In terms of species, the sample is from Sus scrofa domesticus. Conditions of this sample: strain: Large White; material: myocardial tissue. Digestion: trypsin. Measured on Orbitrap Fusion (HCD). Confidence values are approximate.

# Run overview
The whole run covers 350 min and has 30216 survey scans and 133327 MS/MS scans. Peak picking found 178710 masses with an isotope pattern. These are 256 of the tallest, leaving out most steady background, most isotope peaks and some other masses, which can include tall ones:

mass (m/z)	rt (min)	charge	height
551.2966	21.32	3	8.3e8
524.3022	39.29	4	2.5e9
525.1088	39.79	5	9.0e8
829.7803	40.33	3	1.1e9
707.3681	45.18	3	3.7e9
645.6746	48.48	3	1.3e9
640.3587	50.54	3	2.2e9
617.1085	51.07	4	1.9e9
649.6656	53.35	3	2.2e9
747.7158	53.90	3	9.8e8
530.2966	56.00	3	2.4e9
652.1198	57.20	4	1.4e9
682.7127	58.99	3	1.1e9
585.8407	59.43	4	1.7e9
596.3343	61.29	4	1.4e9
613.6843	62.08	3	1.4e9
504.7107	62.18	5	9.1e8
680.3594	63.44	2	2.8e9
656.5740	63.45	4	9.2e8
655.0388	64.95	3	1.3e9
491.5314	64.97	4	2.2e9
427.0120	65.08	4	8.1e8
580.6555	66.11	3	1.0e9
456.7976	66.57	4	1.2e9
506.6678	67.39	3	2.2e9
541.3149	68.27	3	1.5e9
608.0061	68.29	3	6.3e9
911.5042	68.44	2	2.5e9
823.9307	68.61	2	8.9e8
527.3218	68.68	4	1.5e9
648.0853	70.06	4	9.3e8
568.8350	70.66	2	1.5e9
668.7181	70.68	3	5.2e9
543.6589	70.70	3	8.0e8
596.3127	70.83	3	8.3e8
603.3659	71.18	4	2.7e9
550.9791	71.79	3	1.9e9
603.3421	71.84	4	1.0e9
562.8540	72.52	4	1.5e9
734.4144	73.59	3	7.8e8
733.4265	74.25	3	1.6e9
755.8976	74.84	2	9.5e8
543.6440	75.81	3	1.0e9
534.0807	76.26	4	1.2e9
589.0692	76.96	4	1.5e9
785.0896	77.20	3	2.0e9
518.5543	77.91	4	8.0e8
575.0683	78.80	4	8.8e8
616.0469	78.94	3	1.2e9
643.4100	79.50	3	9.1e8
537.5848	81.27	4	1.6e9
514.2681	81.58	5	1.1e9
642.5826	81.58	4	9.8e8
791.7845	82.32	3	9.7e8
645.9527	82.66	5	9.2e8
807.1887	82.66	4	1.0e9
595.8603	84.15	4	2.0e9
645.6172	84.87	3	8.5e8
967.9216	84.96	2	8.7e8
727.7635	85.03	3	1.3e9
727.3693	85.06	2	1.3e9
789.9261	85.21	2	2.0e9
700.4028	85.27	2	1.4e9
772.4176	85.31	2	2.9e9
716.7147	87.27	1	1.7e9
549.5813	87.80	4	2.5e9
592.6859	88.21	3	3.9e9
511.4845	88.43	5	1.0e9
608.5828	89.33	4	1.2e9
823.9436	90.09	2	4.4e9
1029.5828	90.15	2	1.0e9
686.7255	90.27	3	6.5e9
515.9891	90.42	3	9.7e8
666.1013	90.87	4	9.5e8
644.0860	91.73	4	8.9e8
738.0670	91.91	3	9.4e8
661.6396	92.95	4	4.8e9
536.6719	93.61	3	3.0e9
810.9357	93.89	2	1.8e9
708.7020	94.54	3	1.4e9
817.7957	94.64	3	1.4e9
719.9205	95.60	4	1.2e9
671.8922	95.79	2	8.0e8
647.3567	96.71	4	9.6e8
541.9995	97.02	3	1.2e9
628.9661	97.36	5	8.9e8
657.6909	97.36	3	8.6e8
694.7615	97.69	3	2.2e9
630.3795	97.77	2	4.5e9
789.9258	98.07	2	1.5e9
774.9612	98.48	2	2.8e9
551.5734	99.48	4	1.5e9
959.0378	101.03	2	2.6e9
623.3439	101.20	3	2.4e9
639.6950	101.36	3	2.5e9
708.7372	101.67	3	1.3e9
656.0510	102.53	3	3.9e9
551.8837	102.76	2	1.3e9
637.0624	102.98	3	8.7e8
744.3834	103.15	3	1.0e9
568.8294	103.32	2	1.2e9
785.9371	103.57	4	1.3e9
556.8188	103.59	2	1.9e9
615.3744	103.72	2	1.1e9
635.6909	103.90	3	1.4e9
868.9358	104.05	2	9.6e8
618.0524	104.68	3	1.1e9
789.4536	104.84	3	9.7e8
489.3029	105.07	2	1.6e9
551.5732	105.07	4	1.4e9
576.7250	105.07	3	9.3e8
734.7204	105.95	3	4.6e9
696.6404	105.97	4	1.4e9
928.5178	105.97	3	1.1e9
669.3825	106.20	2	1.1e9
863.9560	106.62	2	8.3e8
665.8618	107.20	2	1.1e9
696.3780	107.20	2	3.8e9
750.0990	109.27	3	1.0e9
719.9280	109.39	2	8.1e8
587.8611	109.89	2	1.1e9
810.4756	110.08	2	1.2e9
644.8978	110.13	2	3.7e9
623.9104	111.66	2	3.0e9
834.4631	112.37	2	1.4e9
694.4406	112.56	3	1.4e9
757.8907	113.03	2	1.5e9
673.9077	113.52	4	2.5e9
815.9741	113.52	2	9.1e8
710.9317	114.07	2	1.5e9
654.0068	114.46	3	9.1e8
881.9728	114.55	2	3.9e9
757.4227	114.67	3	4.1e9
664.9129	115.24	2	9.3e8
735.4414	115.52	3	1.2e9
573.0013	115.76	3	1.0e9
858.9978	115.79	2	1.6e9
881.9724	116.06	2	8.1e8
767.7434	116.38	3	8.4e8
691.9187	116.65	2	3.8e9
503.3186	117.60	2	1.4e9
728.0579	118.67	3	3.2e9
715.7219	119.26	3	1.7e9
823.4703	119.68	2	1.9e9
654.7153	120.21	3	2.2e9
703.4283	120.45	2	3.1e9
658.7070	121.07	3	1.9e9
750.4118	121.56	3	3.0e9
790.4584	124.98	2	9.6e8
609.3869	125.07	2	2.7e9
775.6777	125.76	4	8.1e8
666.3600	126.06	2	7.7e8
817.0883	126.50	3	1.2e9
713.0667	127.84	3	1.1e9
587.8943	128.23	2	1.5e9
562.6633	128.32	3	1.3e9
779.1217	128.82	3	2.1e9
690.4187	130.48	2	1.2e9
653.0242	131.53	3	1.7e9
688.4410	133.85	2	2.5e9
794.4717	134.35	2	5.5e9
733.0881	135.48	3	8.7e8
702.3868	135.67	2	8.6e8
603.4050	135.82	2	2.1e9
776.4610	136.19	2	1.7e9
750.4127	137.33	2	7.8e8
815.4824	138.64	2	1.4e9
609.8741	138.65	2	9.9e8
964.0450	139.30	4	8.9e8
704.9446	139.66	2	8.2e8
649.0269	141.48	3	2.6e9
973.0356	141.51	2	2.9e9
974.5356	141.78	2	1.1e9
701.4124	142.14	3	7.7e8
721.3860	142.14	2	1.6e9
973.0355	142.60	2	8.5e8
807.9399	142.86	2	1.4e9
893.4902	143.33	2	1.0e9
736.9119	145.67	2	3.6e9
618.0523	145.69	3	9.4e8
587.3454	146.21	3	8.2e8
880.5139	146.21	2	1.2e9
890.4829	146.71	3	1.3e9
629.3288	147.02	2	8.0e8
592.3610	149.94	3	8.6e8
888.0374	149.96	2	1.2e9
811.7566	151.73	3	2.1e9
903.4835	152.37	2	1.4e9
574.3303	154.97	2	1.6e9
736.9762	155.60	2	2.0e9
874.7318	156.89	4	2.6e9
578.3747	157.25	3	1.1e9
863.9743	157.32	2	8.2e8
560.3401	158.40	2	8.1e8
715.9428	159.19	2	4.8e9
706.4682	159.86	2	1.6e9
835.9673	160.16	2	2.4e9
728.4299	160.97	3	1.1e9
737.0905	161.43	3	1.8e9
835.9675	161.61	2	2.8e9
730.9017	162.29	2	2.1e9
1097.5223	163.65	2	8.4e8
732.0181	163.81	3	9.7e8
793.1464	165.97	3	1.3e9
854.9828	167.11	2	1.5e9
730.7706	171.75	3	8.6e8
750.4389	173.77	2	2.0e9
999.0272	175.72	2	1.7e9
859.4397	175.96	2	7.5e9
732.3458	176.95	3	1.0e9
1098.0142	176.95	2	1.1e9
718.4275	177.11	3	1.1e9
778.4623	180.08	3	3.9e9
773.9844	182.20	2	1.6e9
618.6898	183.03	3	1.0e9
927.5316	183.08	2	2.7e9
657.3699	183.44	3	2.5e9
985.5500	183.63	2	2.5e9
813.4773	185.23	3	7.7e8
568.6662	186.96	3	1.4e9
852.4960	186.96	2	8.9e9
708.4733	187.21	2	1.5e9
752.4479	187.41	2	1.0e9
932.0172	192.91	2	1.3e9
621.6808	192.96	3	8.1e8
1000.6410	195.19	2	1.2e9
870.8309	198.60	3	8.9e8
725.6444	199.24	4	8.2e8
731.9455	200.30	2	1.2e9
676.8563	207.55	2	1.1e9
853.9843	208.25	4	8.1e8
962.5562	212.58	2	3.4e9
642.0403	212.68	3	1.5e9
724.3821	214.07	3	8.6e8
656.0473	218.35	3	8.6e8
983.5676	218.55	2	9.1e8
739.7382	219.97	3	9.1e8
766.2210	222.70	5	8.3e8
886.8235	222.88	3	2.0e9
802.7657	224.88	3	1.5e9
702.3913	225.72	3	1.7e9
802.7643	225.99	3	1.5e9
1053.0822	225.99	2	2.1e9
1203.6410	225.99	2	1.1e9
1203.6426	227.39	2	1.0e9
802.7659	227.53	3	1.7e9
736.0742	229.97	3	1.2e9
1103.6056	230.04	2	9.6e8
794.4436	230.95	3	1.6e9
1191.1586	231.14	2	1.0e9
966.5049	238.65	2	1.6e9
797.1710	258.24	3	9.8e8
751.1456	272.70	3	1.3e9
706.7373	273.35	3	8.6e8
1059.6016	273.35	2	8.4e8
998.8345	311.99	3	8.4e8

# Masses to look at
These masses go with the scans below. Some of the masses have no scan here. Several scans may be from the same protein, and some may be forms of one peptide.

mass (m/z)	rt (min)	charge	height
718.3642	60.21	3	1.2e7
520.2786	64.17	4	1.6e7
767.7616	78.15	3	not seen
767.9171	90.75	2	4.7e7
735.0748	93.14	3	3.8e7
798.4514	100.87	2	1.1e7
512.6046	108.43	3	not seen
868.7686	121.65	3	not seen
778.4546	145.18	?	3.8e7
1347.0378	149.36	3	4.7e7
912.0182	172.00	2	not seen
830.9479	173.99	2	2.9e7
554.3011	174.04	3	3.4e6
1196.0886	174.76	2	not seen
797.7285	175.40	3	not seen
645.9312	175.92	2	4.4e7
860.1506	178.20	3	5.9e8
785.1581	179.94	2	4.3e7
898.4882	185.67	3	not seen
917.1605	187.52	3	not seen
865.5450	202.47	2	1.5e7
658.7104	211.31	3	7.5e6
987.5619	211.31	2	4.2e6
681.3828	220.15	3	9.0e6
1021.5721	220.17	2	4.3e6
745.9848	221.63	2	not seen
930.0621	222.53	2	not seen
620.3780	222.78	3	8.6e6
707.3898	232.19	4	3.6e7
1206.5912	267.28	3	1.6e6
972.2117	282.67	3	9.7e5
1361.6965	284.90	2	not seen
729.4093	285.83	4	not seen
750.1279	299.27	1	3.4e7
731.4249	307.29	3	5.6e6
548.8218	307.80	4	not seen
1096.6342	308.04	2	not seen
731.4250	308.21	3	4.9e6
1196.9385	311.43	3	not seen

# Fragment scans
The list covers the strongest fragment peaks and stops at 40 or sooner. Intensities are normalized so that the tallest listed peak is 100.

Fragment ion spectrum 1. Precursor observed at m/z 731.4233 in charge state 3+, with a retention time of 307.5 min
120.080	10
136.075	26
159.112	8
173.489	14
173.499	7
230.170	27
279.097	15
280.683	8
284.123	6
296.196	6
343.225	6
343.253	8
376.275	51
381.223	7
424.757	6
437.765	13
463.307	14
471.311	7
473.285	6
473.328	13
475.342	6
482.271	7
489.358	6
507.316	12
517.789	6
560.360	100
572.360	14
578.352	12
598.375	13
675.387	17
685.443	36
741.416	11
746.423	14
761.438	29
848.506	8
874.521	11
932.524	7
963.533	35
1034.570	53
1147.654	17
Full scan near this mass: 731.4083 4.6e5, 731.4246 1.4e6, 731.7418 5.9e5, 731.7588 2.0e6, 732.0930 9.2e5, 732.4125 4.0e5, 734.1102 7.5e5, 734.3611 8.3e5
Annotation: 376.275 (y(1)); 463.307 (y(2)); 560.360 (y(3)); 280.683 (y(3)^2+); 675.387 (y(4)); 746.423 (y(5)); 932.524 (y(7)); 343.253 (b(1)); 471.311 (b(2)); 572.360 (b(3)); 685.443 (b(4)); 848.506 (b(5)); 963.533 (b(6)); 1034.570 (b(7)); 1147.654 (b(8)); 279.097 (YD internal); 284.123 (ADP internal); 136.075 (imm. Y); 230.170 (tag ion)
Suggested sequence: [TMT6plex]-LQTLYDALISVADPSK[TMT6plex], 0.99
Probable co-eluting peptide: [TMT6plex]-SIPAYLAETLYYAMK[TMT6plex]/3 at m/z 731.41, with 507.316 (y(2)); 578.352 (y(3)); 598.375 (b(4)); 741.416 (y(4)); 761.438 (b(5)); 874.521 (b(6))

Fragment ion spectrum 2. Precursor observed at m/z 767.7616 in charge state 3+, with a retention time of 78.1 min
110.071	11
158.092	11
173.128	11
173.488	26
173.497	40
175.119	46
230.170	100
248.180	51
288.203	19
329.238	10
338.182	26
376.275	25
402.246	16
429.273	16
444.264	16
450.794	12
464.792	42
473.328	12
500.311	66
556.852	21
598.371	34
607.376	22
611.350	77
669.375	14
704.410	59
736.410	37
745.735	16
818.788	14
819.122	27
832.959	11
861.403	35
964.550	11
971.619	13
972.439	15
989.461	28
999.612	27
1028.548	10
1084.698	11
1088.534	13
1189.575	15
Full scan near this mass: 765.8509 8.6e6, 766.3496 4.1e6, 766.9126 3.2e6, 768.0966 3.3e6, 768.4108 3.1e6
Annotation: 175.119 (y(1)); 288.203 (y(2)); 402.246 (y(3)); 861.403 (y(7)); 989.461 (y(8)); 1088.534 (y(9)); 1189.575 (y(10)); 429.273 (b(6)^2+); 464.792 (b(7)^2+); 999.612 (b(8)); 500.311 (b(8)^2+); 556.852 (b(9)^2+); 607.376 (b(10)^2+); 158.092 (y(1)-17); 972.439 (y(8)-17); 598.371 (b(10)-18^2+); 971.619 (a(8)); 230.170 (tag ion)
Suggested sequence: [TMT6plex]-RVLTGTAALTVQSQEDNLR, 0.99

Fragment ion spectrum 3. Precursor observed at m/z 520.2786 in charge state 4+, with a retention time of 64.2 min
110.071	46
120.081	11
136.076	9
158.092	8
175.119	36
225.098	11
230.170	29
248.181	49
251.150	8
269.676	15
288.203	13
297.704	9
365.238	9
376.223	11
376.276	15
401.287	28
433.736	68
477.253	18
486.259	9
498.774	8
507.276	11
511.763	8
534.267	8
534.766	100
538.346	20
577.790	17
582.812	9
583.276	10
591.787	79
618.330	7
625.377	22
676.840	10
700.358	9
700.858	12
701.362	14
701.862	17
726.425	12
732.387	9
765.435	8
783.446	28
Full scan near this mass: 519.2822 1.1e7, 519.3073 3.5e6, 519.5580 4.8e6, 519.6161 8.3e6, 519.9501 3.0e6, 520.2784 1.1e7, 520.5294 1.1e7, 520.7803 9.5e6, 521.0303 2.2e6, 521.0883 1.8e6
Annotation: 175.119 (y(1)); 618.330 (y(12)^2+); 486.259 (b(6)^2+); 158.092 (y(1)-17); 477.253 (b(6)-18^2+); 230.170 (tag ion)
Suggested sequence: [TMT6plex]-RRDEGQELPPEAAAPGR, 0.30

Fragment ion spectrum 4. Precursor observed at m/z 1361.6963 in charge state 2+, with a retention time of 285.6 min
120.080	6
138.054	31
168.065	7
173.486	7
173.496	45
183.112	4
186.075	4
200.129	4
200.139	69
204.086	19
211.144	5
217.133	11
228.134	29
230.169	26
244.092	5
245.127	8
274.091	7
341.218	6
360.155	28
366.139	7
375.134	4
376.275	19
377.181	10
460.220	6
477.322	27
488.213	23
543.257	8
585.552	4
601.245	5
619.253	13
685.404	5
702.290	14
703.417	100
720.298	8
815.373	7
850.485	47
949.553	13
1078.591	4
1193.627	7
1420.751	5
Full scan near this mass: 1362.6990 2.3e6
Annotation: 376.275 (y(1)); 685.404 (b(5)); 230.169 (tag ion)
Suggested sequence: [TMT6plex]-IVGGEDSM[Oxidation]DAEWPWVVSIQ[Deamidated]K[TMT6plex] via the M+1 peak, 0.50 / [TMT6plex]-EGC[Carbamidomethyl]SPVRGLRSTM[Oxidation]FPSGPLSEGR, 0.10

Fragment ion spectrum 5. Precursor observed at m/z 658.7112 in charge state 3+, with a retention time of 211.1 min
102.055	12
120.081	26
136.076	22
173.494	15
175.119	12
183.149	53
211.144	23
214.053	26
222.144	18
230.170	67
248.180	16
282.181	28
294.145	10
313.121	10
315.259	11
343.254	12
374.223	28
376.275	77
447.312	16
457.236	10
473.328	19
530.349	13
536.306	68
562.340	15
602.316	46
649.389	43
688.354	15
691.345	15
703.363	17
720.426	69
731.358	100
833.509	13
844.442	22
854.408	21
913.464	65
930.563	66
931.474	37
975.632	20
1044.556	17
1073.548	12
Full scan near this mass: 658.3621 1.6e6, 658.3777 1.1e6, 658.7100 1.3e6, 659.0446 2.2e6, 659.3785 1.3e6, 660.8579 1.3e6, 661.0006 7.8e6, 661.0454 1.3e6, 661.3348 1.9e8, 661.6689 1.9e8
Annotation: 376.275 (y(1)); 536.306 (y(2)); 649.389 (y(3)); 720.426 (y(4)); 833.509 (y(5)); 930.563 (y(6)); 374.223 (b(2)); 602.316 (b(4)); 731.358 (b(5)); 844.442 (b(6)); 931.474 (b(7)); 1044.556 (b(8)); 913.464 (b(7)-18); 703.363 (a(5)); 183.149 (LP-28 internal); 211.144 (LP internal); 282.181 (PIA internal); 102.055 (imm. E); 230.170 (tag ion)
Suggested sequence: [TMT6plex]-GSPMEISLPIALC[Carbamidomethyl]K[TMT6plex], 0.99

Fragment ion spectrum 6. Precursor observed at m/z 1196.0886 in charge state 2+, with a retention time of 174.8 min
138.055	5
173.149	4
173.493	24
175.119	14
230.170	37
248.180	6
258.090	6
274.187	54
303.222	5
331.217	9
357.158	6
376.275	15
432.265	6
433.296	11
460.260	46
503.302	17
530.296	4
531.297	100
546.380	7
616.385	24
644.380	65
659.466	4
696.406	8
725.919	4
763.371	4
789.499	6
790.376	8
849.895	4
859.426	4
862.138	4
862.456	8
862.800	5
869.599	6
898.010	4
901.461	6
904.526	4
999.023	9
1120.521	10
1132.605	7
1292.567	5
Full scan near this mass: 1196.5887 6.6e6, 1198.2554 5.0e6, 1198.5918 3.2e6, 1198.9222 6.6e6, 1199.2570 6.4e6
Annotation: 175.119 (y(1)); 274.187 (y(2)); 763.371 (y(6)); 1120.521 (y(9)); 1292.567 (y(11)); 331.217 (b(1)); 460.260 (b(2)); 531.297 (b(3)); 644.380 (b(4)); 901.461 (b(6)); 303.222 (a(1)); 432.265 (a(2)); 503.302 (a(3)); 616.385 (a(4)); 258.090 (PC[Carbamidomethyl] internal); 357.158 (PC[Carbamidomethyl]V internal); 230.170 (tag ion)
Suggested sequence: [TMT6plex]-TEAIPC[Carbamidomethyl]VVGDEEVWTSDVR, 0.99

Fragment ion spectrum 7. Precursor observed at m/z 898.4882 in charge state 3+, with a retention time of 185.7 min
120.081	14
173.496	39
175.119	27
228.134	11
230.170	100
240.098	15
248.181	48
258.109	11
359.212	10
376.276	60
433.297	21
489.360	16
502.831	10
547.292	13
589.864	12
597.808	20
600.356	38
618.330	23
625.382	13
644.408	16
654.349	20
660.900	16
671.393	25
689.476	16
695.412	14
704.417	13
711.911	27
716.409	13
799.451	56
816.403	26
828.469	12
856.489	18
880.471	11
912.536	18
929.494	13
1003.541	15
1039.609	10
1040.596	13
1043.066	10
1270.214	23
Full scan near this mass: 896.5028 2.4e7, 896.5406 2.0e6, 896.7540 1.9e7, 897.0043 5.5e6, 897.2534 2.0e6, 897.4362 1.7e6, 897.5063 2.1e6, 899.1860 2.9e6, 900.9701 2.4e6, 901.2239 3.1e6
Annotation: 376.276 (y(1)); 600.356 (b(3)); 671.393 (b(4)); 799.451 (b(5)); 230.170 (tag ion)
Suggested sequence: [TMT6plex]-LEQAQEM[Oxidation]MK[TMT6plex]EAEERHK[TMT6plex] via the M+3 peak, 0.30 / [TMT6plex]-LEQAQEMM[Oxidation]K[TMT6plex]EAEERHK[TMT6plex] via the M+3 peak, 0.20
The fragments leave the site open.

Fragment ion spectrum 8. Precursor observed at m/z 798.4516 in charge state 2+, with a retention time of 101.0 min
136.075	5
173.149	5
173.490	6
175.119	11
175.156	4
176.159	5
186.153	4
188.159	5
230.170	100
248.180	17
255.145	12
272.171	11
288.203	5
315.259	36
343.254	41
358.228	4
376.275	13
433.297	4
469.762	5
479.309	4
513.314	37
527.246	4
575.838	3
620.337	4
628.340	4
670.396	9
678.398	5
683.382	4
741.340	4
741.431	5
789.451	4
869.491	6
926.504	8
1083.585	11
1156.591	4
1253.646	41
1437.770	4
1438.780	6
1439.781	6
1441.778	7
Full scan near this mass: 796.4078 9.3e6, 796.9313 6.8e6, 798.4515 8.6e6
Annotation: 175.119 (y(1)); 272.171 (y(2)); 513.314 (y(4)); 628.340 (y(5)); 926.504 (y(8)); 1156.591 (y(10)); 1253.646 (y(11)); 343.254 (b(1)); 670.396 (b(4)); 741.431 (b(5)); 869.491 (b(6)); 1083.585 (b(8)); 255.145 (y(2)-17); 315.259 (a(1)); 789.451 (parent-18^2+); 527.246 (PTEAQ internal); 230.170 (tag ion)
Suggested sequence: [TMT6plex]-LPTEAQVDLQPR, 0.99

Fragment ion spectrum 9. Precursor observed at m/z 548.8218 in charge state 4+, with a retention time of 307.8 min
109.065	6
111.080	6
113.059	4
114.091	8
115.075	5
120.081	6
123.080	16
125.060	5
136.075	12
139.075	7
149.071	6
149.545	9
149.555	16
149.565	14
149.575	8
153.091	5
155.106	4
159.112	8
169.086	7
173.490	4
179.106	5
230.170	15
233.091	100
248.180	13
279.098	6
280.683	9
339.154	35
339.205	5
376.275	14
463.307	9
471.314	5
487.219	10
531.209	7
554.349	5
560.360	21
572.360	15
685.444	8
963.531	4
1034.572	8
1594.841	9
Same neutral mass as scan 1, at another charge and at about the same time. Shared peaks include scan 1's b(3), b(4), b(6), b(7), y(1), y(2), y(3) and y(3)^2+.
Annotation: 376.275 (y(1)); 463.307 (y(2)); 560.360 (y(3)); 280.683 (y(3)^2+); 471.314 (b(2)); 572.360 (b(3)); 685.444 (b(4)); 963.531 (b(6)); 1034.572 (b(7)); 554.349 (b(3)-18); 136.075 (imm. Y); 230.170 (tag ion)
Suggested sequence: [TMT6plex]-LQTLYDALISVADPSK[TMT6plex], 0.99

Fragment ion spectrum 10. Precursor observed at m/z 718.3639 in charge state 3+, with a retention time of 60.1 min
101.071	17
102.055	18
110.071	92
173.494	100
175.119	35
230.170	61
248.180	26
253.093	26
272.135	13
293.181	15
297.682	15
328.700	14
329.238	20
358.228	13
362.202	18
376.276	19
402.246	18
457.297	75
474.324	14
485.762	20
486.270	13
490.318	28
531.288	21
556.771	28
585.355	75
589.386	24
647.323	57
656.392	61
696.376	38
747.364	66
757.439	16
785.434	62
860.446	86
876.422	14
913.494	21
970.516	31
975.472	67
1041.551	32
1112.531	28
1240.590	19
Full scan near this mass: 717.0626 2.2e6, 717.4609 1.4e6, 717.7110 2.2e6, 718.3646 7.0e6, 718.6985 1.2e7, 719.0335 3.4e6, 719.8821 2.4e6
Annotation: 175.119 (y(1)); 402.246 (y(3)); 531.288 (y(4)); 747.364 (y(6)); 860.446 (y(7)); 975.472 (y(8)); 1112.531 (y(9)); 556.771 (y(9)^2+); 1240.590 (y(11)); 358.228 (b(2)); 457.297 (b(3)); 585.355 (b(4)); 656.392 (b(5)); 785.434 (b(6)); 913.494 (b(7)); 970.516 (b(8)); 1041.551 (b(9)); 647.323 (b(11)^2+); 876.422 (b(15)^2+); 272.135 (y(2)-17); 757.439 (a(6)); 253.093 (HD internal); 101.071 (imm. Q); 102.055 (imm. E); 110.071 (imm. H); 230.170 (tag ion)
Suggested sequence: [TMT6plex]-AGVQAEQGAHDISEELNR, 0.99

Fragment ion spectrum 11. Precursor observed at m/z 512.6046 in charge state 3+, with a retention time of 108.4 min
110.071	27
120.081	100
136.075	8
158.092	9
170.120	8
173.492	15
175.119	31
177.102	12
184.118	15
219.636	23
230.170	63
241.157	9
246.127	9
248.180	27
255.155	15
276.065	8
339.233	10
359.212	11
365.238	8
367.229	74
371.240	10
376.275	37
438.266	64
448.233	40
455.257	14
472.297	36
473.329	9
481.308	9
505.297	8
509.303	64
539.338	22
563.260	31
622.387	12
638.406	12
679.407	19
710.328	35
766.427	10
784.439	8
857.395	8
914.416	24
Annotation: 175.119 (y(1)); 448.233 (y(3)); 563.260 (y(4)); 710.328 (y(5)); 857.395 (y(6)); 914.416 (y(7)); 367.229 (b(1)); 184.118 (b(1)^2+); 438.266 (b(2)); 219.636 (b(2)^2+); 509.303 (b(3)); 255.155 (b(3)^2+); 622.387 (b(4)); 679.407 (b(5)); 158.092 (y(1)-17); 339.233 (a(1)); 481.308 (a(3)); 276.065 (DC[Carbamidomethyl] internal); 110.071 (imm. H); 120.081 (imm. F); 230.170 (tag ion)
Suggested sequence: [TMT6plex]-HAALGFFDC[Carbamidomethyl]LR, 0.99

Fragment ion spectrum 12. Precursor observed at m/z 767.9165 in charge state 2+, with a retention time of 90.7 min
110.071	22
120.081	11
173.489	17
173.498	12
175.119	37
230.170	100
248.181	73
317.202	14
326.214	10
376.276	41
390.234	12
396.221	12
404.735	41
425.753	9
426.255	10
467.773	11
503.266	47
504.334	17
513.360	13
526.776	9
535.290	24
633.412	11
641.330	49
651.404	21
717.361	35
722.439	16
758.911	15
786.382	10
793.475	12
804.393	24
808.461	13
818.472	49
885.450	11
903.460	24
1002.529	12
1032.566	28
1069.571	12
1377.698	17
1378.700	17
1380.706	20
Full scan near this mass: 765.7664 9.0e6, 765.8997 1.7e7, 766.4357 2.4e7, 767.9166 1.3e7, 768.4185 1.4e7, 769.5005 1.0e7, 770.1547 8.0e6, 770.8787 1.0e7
Annotation: 175.119 (y(1)); 818.472 (y(8)); 1032.566 (y(10)); 317.202 (b(1)); 503.266 (b(3)); 717.361 (b(5)); 804.393 (b(6)); 903.460 (b(7)); 1002.529 (b(8)); 786.382 (b(6)-18); 885.450 (b(7)-18); 758.911 (parent-18^2+); 230.170 (tag ion)
Suggested sequence: [TMT6plex]-SADVDSVVSGTLR, 0.99

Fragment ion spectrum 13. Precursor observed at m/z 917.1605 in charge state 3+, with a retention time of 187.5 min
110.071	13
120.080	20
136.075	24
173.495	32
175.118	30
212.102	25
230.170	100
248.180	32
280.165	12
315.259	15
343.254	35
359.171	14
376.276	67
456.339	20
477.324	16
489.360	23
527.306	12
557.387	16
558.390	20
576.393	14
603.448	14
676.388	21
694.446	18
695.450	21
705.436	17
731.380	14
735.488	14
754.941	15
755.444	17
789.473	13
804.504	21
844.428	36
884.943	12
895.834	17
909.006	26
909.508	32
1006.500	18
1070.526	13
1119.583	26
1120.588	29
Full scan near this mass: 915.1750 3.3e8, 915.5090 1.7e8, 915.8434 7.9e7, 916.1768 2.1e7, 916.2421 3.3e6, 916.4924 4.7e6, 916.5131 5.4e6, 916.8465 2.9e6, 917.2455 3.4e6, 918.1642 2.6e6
Annotation: 175.118 (y(1)); 1119.583 (y(10)); 676.388 (b(4)); 789.473 (b(5)); 120.080 (imm. F); 136.075 (imm. Y); 230.170 (tag ion); 1120.588 (y(10) isotope)
Suggested sequence: [TMT6plex]-FAVELEGQQPISVPPSTNSVVYR via the M+3 peak, 0.60

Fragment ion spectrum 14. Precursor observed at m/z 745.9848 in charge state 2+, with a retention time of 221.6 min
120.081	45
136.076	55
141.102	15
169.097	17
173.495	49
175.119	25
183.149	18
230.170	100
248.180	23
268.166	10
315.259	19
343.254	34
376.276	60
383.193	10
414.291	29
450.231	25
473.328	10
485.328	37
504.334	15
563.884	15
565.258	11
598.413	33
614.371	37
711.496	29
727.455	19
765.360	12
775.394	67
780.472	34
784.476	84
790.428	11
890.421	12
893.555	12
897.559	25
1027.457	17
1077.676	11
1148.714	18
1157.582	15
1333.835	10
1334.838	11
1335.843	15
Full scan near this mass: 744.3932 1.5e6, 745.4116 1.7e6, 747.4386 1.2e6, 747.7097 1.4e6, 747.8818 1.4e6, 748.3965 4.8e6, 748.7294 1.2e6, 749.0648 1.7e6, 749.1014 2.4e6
Annotation: 175.119 (y(1)); 780.472 (y(8)); 893.555 (y(9)); 1077.676 (y(11)); 1148.714 (y(12)); 343.254 (b(1)); 414.291 (b(2)); 485.328 (b(3)); 598.413 (b(4)); 711.496 (b(5)); 315.259 (a(1)); 268.166 (PLG internal); 230.170 (tag ion)
Suggested sequence: [TMT6plex]-LAALLPLGPGALR, 0.99

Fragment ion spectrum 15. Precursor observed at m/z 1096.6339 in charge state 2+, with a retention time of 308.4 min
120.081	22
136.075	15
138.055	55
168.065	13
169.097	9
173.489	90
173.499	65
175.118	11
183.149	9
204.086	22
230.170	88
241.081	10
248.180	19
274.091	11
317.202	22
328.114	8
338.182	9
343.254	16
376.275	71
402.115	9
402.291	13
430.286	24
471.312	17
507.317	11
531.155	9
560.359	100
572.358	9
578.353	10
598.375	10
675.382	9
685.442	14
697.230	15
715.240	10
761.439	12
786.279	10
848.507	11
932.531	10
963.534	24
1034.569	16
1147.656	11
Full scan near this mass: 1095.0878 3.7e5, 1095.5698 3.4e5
Same neutral mass as scan 9, in a different charge state. Recurring here: that scan's b(2), b(3), b(4), b(6), b(7), y(1) and y(3).
Annotation: 376.275 (y(1)); 560.359 (y(3)); 675.382 (y(4)); 932.531 (y(7)); 343.254 (b(1)); 471.312 (b(2)); 572.358 (b(3)); 685.442 (b(4)); 848.507 (b(5)); 963.534 (b(6)); 1034.569 (b(7)); 1147.656 (b(8)); 136.075 (imm. Y); 230.170 (tag ion)
Suggested sequence: [TMT6plex]-LQTLYDALISVADPSK[TMT6plex], 0.99

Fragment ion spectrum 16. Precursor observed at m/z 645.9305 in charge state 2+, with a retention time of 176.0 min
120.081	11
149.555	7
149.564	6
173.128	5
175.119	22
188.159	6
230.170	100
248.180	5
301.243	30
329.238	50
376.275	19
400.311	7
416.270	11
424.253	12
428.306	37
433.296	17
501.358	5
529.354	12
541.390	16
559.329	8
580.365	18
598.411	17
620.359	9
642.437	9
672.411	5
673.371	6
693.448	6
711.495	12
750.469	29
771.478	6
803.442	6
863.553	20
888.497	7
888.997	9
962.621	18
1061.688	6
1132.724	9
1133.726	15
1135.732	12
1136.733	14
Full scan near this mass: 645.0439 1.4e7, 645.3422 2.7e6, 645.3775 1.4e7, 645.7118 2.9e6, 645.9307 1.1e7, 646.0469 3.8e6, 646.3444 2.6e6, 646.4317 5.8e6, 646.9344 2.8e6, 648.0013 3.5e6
Annotation: 376.275 (y(1)); 433.296 (y(2)); 580.365 (y(3)); 693.448 (y(4)); 750.469 (y(5)); 863.553 (y(6)); 962.621 (y(7)); 329.238 (b(1)); 428.306 (b(2)); 541.390 (b(3)); 598.411 (b(4)); 711.495 (b(5)); 416.270 (y(2)-17); 301.243 (a(1)); 400.311 (a(2)); 120.081 (imm. F); 230.170 (tag ion)
Suggested sequence: [TMT6plex]-VVIGLFGK[TMT6plex], 0.99

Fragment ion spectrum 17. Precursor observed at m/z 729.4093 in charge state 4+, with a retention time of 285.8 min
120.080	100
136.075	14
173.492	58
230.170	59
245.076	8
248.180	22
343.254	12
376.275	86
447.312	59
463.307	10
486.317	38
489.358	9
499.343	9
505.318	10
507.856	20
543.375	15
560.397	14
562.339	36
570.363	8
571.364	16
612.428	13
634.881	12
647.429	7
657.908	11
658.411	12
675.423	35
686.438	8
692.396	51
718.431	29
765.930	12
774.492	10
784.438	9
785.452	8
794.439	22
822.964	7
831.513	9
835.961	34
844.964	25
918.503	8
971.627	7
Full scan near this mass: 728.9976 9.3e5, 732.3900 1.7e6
Annotation: 376.275 (y(1)); 447.312 (y(2)); 562.339 (y(3)); 675.423 (y(4)); 774.492 (y(5)); 343.254 (b(1)); 971.627 (b(5)); 486.317 (b(5)^2+); 570.363 (b(7)^2+); 634.881 (b(8)^2+); 692.396 (b(9)^2+); 765.930 (b(10)^2+); 794.439 (b(11)^2+); 844.964 (b(12)^2+); 918.503 (b(13)^2+); 835.961 (b(12)-18^2+); 245.076 (ED internal); 120.080 (imm. F); 230.170 (tag ion)
Suggested sequence: [TMT6plex]-IK[TMT6plex]VGDPAEDFGTFFSAVIDAK[TMT6plex], 0.99

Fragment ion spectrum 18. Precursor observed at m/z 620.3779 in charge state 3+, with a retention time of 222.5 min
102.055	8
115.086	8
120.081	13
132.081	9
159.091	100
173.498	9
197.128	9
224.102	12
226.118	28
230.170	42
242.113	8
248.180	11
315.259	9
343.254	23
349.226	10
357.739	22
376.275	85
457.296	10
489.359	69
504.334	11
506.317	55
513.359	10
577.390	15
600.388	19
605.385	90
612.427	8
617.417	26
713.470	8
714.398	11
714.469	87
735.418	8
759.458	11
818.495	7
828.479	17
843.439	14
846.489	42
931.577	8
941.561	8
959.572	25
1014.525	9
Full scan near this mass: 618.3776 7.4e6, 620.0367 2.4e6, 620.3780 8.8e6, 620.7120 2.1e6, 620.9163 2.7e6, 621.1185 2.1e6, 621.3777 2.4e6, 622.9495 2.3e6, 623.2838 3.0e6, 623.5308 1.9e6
Annotation: 376.275 (y(1)); 489.359 (y(2)); 617.417 (y(3)); 714.469 (y(4)); 357.739 (y(4)^2+); 343.254 (b(1)); 506.317 (b(2)); 605.385 (b(3)); 759.458 (b(5)); 846.489 (b(6)); 959.572 (b(7)); 600.388 (y(3)-17); 349.226 (y(4)-17^2+); 828.479 (b(6)-18); 941.561 (b(7)-18); 315.259 (a(1)); 577.390 (a(3)); 818.495 (a(6)); 931.577 (a(7)); 197.128 (VP internal); 224.102 (PGS-18 internal); 226.118 (PQ internal); 242.113 (PGS internal); 159.091 (imm. W); 230.170 (tag ion)
Suggested sequence: [TMT6plex]-LYVPGSLWPQIK[TMT6plex], 0.99

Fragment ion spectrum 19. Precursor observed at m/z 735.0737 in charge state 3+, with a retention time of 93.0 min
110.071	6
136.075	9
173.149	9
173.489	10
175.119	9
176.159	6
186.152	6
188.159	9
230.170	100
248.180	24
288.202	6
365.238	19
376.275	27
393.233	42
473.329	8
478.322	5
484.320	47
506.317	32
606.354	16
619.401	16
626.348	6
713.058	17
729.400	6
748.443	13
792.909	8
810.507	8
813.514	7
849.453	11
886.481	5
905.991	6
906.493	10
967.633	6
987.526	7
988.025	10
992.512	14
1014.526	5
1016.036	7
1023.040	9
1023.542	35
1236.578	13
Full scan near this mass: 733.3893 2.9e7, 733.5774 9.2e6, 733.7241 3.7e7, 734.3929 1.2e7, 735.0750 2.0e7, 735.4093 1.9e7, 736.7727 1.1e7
Annotation: 376.275 (y(1)); 967.633 (y(4)); 484.320 (y(4)^2+); 606.354 (y(6)^2+); 792.909 (y(9)^2+); 849.453 (y(10)^2+); 905.991 (y(11)^2+); 393.233 (b(1)); 506.317 (b(2)); 619.401 (b(3)); 748.443 (b(4)); 992.512 (b(6)); 1236.578 (b(8)); 365.238 (a(1)); 478.322 (a(2)); 729.400 (parent-17^3+); 136.075 (imm. Y); 230.170 (tag ion); 906.493 (y(11)^2+ isotope)
Suggested sequence: [TMT6plex]-YLIEEDEDAYK[TMT6plex]K[TMT6plex], 0.99

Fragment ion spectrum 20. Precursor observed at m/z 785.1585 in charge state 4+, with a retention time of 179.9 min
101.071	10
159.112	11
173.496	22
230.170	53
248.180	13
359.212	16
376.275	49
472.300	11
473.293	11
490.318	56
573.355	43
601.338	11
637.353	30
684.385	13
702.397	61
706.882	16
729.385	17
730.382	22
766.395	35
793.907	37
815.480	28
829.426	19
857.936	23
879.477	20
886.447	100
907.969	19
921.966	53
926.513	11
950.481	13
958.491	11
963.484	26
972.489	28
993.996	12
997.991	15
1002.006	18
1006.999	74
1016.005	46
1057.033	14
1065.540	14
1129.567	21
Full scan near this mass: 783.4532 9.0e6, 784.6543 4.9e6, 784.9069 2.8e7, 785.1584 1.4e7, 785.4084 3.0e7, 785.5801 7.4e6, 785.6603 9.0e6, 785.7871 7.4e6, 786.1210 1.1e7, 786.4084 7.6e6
Annotation: -
Suggested sequence: not identified
Several fragments fit a peptide of similar m/z: [TMT6plex]-ELEEISERLEEAGGATSVQIEM[Oxidation]NK[TMT6plex]/4 at m/z 784.91, with 376.275 (y(1)); 472.300 (b(2)); 490.318 (y(2)); 601.338 (b(3)); 637.353 (y(3)); 730.382 (b(4)); 766.395 (y(4)); 879.477 (y(5))

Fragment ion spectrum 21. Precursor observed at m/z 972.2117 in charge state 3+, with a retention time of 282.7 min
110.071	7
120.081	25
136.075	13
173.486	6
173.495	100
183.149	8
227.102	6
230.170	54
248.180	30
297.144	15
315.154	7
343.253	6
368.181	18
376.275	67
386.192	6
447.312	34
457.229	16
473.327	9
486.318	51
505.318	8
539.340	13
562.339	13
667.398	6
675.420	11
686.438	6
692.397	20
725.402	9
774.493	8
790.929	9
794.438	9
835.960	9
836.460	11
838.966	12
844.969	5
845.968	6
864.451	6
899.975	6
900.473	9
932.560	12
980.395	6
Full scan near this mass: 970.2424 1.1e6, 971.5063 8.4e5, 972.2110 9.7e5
Same neutral mass as scan 17, at another charge, but 3 min earlier. The peaks in common include scan 17's b(9)^2+, b(11)^2+, b(12)^2+, y(1), y(2), y(3), y(4) and y(5).
Annotation: 376.275 (y(1)); 447.312 (y(2)); 562.339 (y(3)); 675.420 (y(4)); 774.493 (y(5)); 932.560 (y(7)); 343.253 (b(1)); 486.318 (b(5)^2+); 692.397 (b(9)^2+); 794.438 (b(11)^2+); 844.969 (b(12)^2+); 835.960 (b(12)-18^2+); 836.460 (b(12)-17^2+); 120.081 (imm. F); 230.170 (tag ion)
Suggested sequence: [TMT6plex]-IK[TMT6plex]VGDPAEDFGTFFSAVIDAK[TMT6plex], 0.99

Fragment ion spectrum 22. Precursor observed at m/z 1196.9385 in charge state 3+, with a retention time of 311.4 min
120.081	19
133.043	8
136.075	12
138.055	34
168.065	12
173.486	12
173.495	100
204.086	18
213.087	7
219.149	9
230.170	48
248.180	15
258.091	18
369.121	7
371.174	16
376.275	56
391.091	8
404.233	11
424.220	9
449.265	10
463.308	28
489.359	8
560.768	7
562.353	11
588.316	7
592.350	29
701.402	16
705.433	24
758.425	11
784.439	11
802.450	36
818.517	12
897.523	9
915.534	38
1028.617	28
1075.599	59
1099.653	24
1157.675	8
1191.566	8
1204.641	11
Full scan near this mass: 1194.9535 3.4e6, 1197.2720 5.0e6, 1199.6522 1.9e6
Annotation: 376.275 (y(1)); 463.308 (y(2)); 592.350 (y(3)); 705.433 (y(4)); 818.517 (y(5)); 1075.599 (y(7)); 1204.641 (y(8)); 404.233 (b(2)); 588.316 (b(4)); 701.402 (b(5)); 802.450 (b(6)); 915.534 (b(7)); 1028.617 (b(8)); 1099.653 (b(9)); 784.439 (b(6)-18); 897.523 (b(7)-18); 258.091 (PC[Carbamidomethyl] internal); 371.174 (PC[Carbamidomethyl]I internal); 391.091 (C[Carbamidomethyl]DD internal); 120.081 (imm. F); 133.043 (imm. C(cam)); 136.075 (imm. Y); 230.170 (tag ion)
Suggested sequence: [TMT6plex]-SSPSLTILAGGQC[Carbamidomethyl]DDSVGYFVEPC[Carbamidomethyl]IIESK[TMT6plex] via the M+1 peak, 0.98

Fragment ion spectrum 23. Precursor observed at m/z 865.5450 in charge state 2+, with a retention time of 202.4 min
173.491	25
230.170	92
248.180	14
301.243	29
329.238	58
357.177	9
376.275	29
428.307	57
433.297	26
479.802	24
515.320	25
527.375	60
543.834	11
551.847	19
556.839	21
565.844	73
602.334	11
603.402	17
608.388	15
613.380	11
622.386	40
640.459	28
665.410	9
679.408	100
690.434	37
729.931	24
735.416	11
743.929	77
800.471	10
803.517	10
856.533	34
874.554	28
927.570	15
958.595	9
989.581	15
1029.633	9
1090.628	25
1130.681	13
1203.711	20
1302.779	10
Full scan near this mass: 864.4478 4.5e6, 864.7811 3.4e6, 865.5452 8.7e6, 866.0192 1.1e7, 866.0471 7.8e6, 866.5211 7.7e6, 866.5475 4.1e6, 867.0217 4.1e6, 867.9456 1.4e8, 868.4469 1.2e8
Annotation: 376.275 (y(1)); 433.297 (y(2)); 603.402 (y(4)); 690.434 (y(5)); 803.517 (y(6)); 874.554 (y(7)); 989.581 (y(8)); 1090.628 (y(9)); 1203.711 (y(10)); 1302.779 (y(11)); 329.238 (b(1)); 428.307 (b(2)); 527.375 (b(3)); 640.459 (b(4)); 856.533 (b(6)); 927.570 (b(7)); 301.243 (a(1)); 230.170 (tag ion)
Suggested sequence: [TMT6plex]-VVVITDAISGLGK[TMT6plex], 0.99

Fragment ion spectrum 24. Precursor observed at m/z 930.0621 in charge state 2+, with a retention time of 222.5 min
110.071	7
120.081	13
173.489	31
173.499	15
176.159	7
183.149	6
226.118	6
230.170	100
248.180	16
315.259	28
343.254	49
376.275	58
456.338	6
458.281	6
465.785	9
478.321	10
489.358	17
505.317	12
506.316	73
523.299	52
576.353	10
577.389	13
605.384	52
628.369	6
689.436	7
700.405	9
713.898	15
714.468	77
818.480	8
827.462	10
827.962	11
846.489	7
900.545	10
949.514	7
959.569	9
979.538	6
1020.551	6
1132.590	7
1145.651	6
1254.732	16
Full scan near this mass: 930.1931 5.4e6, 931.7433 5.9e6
The same neutral mass as scan 18, in a different charge state and at about the same time. Shared peaks include that scan's b(1), b(2), b(3), b(6), b(7), y(1), y(2) and y(4).
Annotation: 376.275 (y(1)); 489.358 (y(2)); 714.468 (y(4)); 900.545 (y(5)); 1254.732 (y(9)); 343.254 (b(1)); 506.316 (b(2)); 605.384 (b(3)); 846.489 (b(6)); 959.569 (b(7)); 1145.651 (b(8)); 315.259 (a(1)); 478.321 (a(2)); 577.389 (a(3)); 226.118 (PQ internal); 230.170 (tag ion)
Suggested sequence: [TMT6plex]-LYVPGSLWPQIK[TMT6plex], 0.99

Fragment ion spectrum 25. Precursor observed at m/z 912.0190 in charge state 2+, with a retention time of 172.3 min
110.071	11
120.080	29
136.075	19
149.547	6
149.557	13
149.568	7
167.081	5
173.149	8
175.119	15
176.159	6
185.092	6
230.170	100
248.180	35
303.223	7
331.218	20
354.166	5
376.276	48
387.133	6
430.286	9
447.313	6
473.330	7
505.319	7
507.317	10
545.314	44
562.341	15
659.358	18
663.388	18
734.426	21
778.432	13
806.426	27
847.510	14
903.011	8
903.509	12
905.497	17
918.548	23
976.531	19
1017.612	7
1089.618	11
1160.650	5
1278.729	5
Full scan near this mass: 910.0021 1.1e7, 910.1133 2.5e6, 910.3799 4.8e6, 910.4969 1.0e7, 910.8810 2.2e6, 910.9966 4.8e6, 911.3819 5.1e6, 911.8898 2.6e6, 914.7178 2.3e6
Annotation: 376.276 (y(1)); 505.319 (y(2)); 562.341 (y(3)); 663.388 (y(4)); 734.426 (y(5)); 847.510 (y(6)); 918.548 (y(7)); 1017.612 (y(8)); 1278.729 (y(10)); 331.218 (b(1)); 430.286 (b(2)); 545.314 (b(3)); 659.358 (b(4)); 806.426 (b(5)); 905.497 (b(6)); 976.531 (b(7)); 1089.618 (b(8)); 1160.650 (b(9)); 303.223 (a(1)); 778.432 (a(5)); 903.011 (parent-18^2+); 903.509 (parent-17^2+); 120.080 (imm. F); 230.170 (tag ion)
Suggested sequence: [TMT6plex]-TVDNFVALATGEK[TMT6plex], 0.99

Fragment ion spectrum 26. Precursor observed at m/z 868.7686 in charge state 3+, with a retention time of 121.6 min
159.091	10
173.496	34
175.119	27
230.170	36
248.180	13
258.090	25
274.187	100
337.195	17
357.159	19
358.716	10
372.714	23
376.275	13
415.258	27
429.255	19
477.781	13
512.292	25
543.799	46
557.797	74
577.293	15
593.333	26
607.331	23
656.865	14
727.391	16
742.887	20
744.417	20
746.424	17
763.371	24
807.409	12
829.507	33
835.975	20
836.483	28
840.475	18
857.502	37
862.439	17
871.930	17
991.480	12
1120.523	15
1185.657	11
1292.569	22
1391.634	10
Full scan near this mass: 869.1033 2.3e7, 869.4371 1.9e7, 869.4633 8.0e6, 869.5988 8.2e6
Compared with scan 6, the neutral mass is about 213.12 Da heavier. Recurring here: that scan's y(1), y(2), y(6), y(9) and y(11). Shifted by that mass: scan 6's b(3) to 744.417 (b(5) here), b(4) to 857.502 (b(6) here).
Annotation: 175.119 (y(1)); 274.187 (y(2)); 577.293 (y(5)); 763.371 (y(6)); 862.439 (y(7)); 991.480 (y(8)); 1120.523 (y(9)); 1292.569 (y(11)); 1391.634 (y(12)); 337.195 (b(4)^2+); 744.417 (b(5)); 372.714 (b(5)^2+); 857.502 (b(6)); 429.255 (b(6)^2+); 477.781 (b(7)^2+); 557.797 (b(8)^2+); 607.331 (b(9)^2+); 656.865 (b(10)^2+); 742.887 (b(12)^2+); 807.409 (b(13)^2+); 871.930 (b(14)^2+); 727.391 (b(5)-17); 840.475 (b(6)-17); 829.507 (a(6)); 258.090 (PC[Carbamidomethyl] internal); 357.159 (PC[Carbamidomethyl]V internal); 159.091 (imm. W); 230.170 (tag ion)
Suggested sequence: [TMT6plex]-GRTEAIPC[Carbamidomethyl]VVGDEEVWTSDVR, 0.99

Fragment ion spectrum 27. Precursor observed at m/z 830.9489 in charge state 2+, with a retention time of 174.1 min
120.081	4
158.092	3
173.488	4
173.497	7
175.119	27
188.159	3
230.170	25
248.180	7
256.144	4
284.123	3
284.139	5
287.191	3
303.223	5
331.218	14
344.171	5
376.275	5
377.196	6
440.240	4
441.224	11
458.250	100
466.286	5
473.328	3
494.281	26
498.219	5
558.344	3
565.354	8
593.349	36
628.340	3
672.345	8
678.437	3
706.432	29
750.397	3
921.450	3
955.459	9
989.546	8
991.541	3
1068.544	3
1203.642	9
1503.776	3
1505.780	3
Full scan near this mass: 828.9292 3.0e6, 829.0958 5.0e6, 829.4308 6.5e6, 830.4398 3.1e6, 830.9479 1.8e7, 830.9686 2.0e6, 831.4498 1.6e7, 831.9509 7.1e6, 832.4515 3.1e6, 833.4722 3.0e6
Annotation: 175.119 (y(1)); 458.250 (y(3)); 672.345 (y(5)); 955.459 (y(8)); 1068.544 (y(9)); 331.218 (b(1)); 494.281 (b(2)); 593.349 (b(3)); 706.432 (b(4)); 989.546 (b(7)); 1203.642 (b(9)); 158.092 (y(1)-17); 344.171 (y(2)-17); 440.240 (y(3)-18); 441.224 (y(3)-17); 303.223 (a(1)); 466.286 (a(2)); 565.354 (a(3)); 678.437 (a(4)); 256.144 (PW-28 internal); 284.123 (PAD internal); 284.139 (PW internal); 498.219 (PADVD internal); 230.170 (tag ion)
Suggested sequence: [TMT6plex]-TYVLPADVDPWR, 0.99

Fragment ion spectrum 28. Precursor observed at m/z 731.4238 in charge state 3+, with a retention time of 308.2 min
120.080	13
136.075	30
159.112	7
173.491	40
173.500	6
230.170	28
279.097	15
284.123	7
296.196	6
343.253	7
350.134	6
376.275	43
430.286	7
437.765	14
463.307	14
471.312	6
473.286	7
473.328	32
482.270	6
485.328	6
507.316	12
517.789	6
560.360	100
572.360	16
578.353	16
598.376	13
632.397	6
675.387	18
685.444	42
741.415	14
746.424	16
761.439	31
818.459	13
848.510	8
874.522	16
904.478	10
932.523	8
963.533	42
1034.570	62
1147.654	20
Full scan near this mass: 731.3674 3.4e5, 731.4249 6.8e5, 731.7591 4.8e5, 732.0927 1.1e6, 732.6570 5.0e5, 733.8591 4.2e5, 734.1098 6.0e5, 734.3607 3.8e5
The same precursor as scan 1. Recurring here: that scan's b(7), b(8), y(1), y(2), y(3), y(4), y(5) and y(7).
Annotation: 376.275 (y(1)); 463.307 (y(2)); 560.360 (y(3)); 675.387 (y(4)); 746.424 (y(5)); 932.523 (y(7)); 343.253 (b(1)); 471.312 (b(2)); 572.360 (b(3)); 685.444 (b(4)); 848.510 (b(5)); 963.533 (b(6)); 1034.570 (b(7)); 1147.654 (b(8)); 279.097 (YD internal); 284.123 (ADP internal); 350.134 (YDA internal); 136.075 (imm. Y); 230.170 (tag ion)
Suggested sequence: [TMT6plex]-LQTLYDALISVADPSK[TMT6plex], 0.99
Probable co-eluting peptide: [TMT6plex]-SIPAYLAETLYYAMK[TMT6plex]/3 at m/z 731.41, with 430.286 (b(2)); 507.316 (y(2)); 578.353 (y(3)); 598.376 (b(4)); 741.415 (y(4)); 761.439 (b(5)); 874.522 (b(6)); 904.478 (y(5))

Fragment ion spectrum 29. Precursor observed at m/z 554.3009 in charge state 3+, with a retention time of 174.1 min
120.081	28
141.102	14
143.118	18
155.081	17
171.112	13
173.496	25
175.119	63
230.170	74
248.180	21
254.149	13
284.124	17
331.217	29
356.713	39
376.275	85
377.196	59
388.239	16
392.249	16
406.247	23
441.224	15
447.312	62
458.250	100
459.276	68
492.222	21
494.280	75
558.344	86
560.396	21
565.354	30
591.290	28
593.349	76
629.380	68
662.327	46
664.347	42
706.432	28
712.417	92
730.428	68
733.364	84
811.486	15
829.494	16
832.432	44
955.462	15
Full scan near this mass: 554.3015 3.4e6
The same neutral mass as scan 27, in a different charge state and at about the same time. The peaks in common include scan 27's b(1), b(2), b(3), b(4), y(1), y(3) and y(8).
Annotation: 175.119 (y(1)); 458.250 (y(3)); 955.462 (y(8)); 331.217 (b(1)); 494.280 (b(2)); 593.349 (b(3)); 706.432 (b(4)); 441.224 (y(3)-17); 565.354 (a(3)); 284.124 (PAD internal); 230.170 (tag ion)
Suggested sequence: [TMT6plex]-TYVLPADVDPWR, 0.99

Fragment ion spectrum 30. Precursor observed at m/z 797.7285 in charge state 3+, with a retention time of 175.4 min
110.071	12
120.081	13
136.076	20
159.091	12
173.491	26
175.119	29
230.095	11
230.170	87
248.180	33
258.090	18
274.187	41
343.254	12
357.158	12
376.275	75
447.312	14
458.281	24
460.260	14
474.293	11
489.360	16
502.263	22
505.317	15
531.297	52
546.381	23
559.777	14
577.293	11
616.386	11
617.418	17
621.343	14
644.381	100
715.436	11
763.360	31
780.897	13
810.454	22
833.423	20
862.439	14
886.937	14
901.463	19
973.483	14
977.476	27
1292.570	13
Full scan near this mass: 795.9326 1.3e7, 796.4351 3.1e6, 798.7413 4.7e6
Same neutral mass as scan 6, at another charge. The peaks in common include scan 6's b(2), b(3), b(4), b(6), y(1), y(2) and y(11).
Annotation: 175.119 (y(1)); 274.187 (y(2)); 577.293 (y(5)); 862.439 (y(7)); 1292.570 (y(11)); 460.260 (b(2)); 531.297 (b(3)); 644.381 (b(4)); 901.463 (b(6)); 616.386 (a(4)); 357.158 (PC[Carbamidomethyl]V internal); 159.091 (imm. W); 230.170 (tag ion)
Suggested sequence: [TMT6plex]-TEAIPC[Carbamidomethyl]VVGDEEVWTSDVR, 0.99

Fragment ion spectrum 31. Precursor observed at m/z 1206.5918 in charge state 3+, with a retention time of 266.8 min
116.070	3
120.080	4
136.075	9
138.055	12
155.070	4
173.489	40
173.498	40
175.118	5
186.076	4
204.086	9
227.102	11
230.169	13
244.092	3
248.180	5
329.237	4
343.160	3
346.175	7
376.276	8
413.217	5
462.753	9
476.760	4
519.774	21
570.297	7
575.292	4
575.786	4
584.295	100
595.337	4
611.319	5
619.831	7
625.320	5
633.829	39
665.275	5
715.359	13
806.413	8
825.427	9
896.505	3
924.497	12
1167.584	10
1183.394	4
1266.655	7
Annotation: 116.070 (y(1)); 595.337 (b(3)); 825.427 (b(5)); 413.217 (b(5)^2+); 924.497 (b(6)); 462.753 (b(6)^2+); 519.774 (b(7)^2+); 1167.584 (b(8)); 584.295 (b(8)^2+); 1266.655 (b(9)); 633.829 (b(9)^2+); 715.359 (b(10)^2+); 227.102 (y(2)-18); 575.292 (b(8)-18^2+); 575.786 (b(8)-17^2+); 625.320 (b(9)-17^2+); 806.413 (b(12)-18^2+); 896.505 (a(6)); 244.092 (NE internal); 343.160 (EVN internal); 665.275 (PPDPEE internal); 136.075 (imm. Y); 230.169 (tag ion)
Suggested sequence: [TMT6plex]-HLDTEVNEVYISLLPAPPDPEEEEEAAGVEP, 0.90

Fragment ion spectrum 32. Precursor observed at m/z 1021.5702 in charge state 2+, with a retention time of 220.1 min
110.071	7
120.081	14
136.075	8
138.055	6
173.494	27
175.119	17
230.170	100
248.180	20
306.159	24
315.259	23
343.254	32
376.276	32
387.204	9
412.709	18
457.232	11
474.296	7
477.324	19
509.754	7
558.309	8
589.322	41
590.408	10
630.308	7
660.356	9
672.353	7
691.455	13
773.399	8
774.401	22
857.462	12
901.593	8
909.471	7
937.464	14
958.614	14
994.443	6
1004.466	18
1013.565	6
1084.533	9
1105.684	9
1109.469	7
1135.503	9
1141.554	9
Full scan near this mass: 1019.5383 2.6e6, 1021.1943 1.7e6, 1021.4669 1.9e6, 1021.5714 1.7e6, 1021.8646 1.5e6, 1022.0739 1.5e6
Annotation: 376.276 (y(1)); 477.324 (y(2)); 590.408 (y(3)); 691.455 (y(4)); 901.593 (y(6)); 958.614 (y(7)); 1105.684 (y(8)); 343.254 (b(1)); 474.296 (b(2)); 589.322 (b(3)); 660.356 (b(4)); 774.401 (b(5)); 937.464 (b(6)); 1084.533 (b(7)); 1141.554 (b(8)); 315.259 (a(1)); 909.471 (a(6)); 120.081 (imm. F); 136.075 (imm. Y); 230.170 (tag ion)
Suggested sequence: [TMT6plex]-IMDANYFGPITLTK[TMT6plex], 0.99
Probable co-eluting peptide: [TMT6plex]-EAQNTC[Carbamidomethyl]AMLTTFNEIDMSNIQDMR/3 at m/z 1021.47, with 175.119 (y(1)); 306.159 (y(2)); 558.309 (b(3)); 672.353 (b(4)); 773.399 (b(5)); 994.443 (y(8)); 1004.466 (b(7)); 1109.469 (y(9)); 1135.503 (b(8))

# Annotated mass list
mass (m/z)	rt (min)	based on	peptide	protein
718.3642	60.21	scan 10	[TMT6plex]-AGVQAEQGAHDISEELNR	TXLNB
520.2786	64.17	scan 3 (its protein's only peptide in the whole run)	[TMT6plex]-RRDEGQELPPEAAAPGR (only a guess)	PRSS22, if the peptide is right (rests on one peptide)
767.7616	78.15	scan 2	[TMT6plex]-RVLTGTAALTVQSQEDNLR	LTA4H
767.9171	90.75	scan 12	[TMT6plex]-SADVDSVVSGTLR	Multifunctional fusion protein (A0A8D0PBW9)
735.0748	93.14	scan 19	[TMT6plex]-YLIEEDEDAYK[TMT6plex]K[TMT6plex]	Large ribosomal subunit protein uL18 (A0A8D0TQL2)
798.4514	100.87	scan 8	[TMT6plex]-LPTEAQVDLQPR	TXLNB
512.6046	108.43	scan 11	[TMT6plex]-HAALGFFDC[Carbamidomethyl]LR	DHRS7C
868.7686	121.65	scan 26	[TMT6plex]-GRTEAIPC[Carbamidomethyl]VVGDEEVWTSDVR	Multifunctional fusion protein (A0A8D0PBW9)
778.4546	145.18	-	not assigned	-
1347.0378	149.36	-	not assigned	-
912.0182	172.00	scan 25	[TMT6plex]-TVDNFVALATGEK[TMT6plex]	PPIB
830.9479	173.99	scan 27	[TMT6plex]-TYVLPADVDPWR	Heat shock protein beta-2 (A0A480KM31)
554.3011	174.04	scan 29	[TMT6plex]-TYVLPADVDPWR	Heat shock protein beta-2 (A0A480KM31)
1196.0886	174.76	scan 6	[TMT6plex]-TEAIPC[Carbamidomethyl]VVGDEEVWTSDVR	Multifunctional fusion protein (A0A8D0PBW9)
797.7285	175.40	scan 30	[TMT6plex]-TEAIPC[Carbamidomethyl]VVGDEEVWTSDVR	Multifunctional fusion protein (A0A8D0PBW9)
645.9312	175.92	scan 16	[TMT6plex]-VVIGLFGK[TMT6plex]	PPIB
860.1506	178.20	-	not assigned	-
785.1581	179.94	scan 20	not assigned	-
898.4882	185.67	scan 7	[TMT6plex]-LEQAQEM[Oxidation]MK[TMT6plex]EAEERHK[TMT6plex] via the M+3 peak (only a guess)	TXLNB, if the peptide is right
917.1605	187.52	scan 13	[TMT6plex]-FAVELEGQQPISVPPSTNSVVYR via the M+3 peak (uncertain)	Multifunctional fusion protein (A0A8D0PBW9), if the peptide is right
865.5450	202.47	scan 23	[TMT6plex]-VVVITDAISGLGK[TMT6plex]	DHRS7C
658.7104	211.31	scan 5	[TMT6plex]-GSPMEISLPIALC[Carbamidomethyl]K[TMT6plex]	LTA4H
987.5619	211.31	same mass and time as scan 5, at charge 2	[TMT6plex]-GSPMEISLPIALC[Carbamidomethyl]K[TMT6plex]	LTA4H
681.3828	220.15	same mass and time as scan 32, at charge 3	[TMT6plex]-IMDANYFGPITLTK[TMT6plex]	DHRS7C
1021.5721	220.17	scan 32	[TMT6plex]-IMDANYFGPITLTK[TMT6plex]	DHRS7C
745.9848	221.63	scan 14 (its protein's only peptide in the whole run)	[TMT6plex]-LAALLPLGPGALR	von Willebrand factor A domain containing 1 (A0A4X1WAA7) (rests on one peptide)
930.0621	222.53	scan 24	[TMT6plex]-LYVPGSLWPQIK[TMT6plex]	Multifunctional fusion protein (A0A8D0PBW9)
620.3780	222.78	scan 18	[TMT6plex]-LYVPGSLWPQIK[TMT6plex]	Multifunctional fusion protein (A0A8D0PBW9)
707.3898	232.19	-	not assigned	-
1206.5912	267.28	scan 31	[TMT6plex]-HLDTEVNEVYISLLPAPPDPEEEEEAAGVEP	Heat shock protein beta-2 (A0A480KM31)
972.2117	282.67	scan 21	[TMT6plex]-IK[TMT6plex]VGDPAEDFGTFFSAVIDAK[TMT6plex]	Multifunctional fusion protein (A0A8D0PBW9)
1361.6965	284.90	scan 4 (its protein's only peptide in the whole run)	[TMT6plex]-IVGGEDSM[Oxidation]DAEWPWVVSIQ[Deamidated]K[TMT6plex] via the M+1 peak (uncertain)	PRSS22, if the peptide is right (rests on one peptide)
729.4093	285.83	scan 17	[TMT6plex]-IK[TMT6plex]VGDPAEDFGTFFSAVIDAK[TMT6plex]	Multifunctional fusion protein (A0A8D0PBW9)
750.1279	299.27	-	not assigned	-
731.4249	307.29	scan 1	[TMT6plex]-LQTLYDALISVADPSK[TMT6plex]	DHRS7C
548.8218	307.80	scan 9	[TMT6plex]-LQTLYDALISVADPSK[TMT6plex]	DHRS7C
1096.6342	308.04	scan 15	[TMT6plex]-LQTLYDALISVADPSK[TMT6plex]	DHRS7C
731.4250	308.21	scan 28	[TMT6plex]-LQTLYDALISVADPSK[TMT6plex]	DHRS7C
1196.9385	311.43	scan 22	[TMT6plex]-SSPSLTILAGGQC[Carbamidomethyl]DDSVGYFVEPC[Carbamidomethyl]IIESK[TMT6plex] via the M+1 peak	Multifunctional fusion protein (A0A8D0PBW9)

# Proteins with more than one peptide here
- Scans 1, 9, 11, 15, 23, 28 and 32: 4 peptides of Dehydrogenase/reductase SDR family member 7C (DHRS7C, A0A8W4FF55). These scans cover residues 49-61, 84-99, 156-169 and 206-216 of its 321 residues.
- Scans 2 and 5: 2 peptides of Leukotriene A(4) hydrolase (LTA4H, A0A8D0PU24). These scans cover residues 33-51 and 84-97 of its 612 residues.
- Scans 6, 12, 17, 18, 21, 22, 24, 26 and 30: 6 peptides of Multifunctional fusion protein (A0A8D0PBW9). These scans cover residues 113-133, 380-392, 408-419, 429-449 and 463-491 of its 617 residues. Scan 13 may belong here too.
- Scans 8 and 10: 2 peptides of Taxilin beta (TXLNB, A0A8D1CRE1). These scans cover residues 49-66 and 600-611 of its 676 residues. Scan 7 may belong here too.
- Scans 16 and 25: 2 peptides of Peptidyl-prolyl cis-trans isomerase (PPIB, A0A286ZW70). These scans cover residues 60-67 and 72-84 of its 216 residues.
- Scans 27, 29 and 31: 2 peptides of Heat shock protein beta-2 (A0A480KM31). These scans cover residues 120-131 and 152-182 of its 182 residues.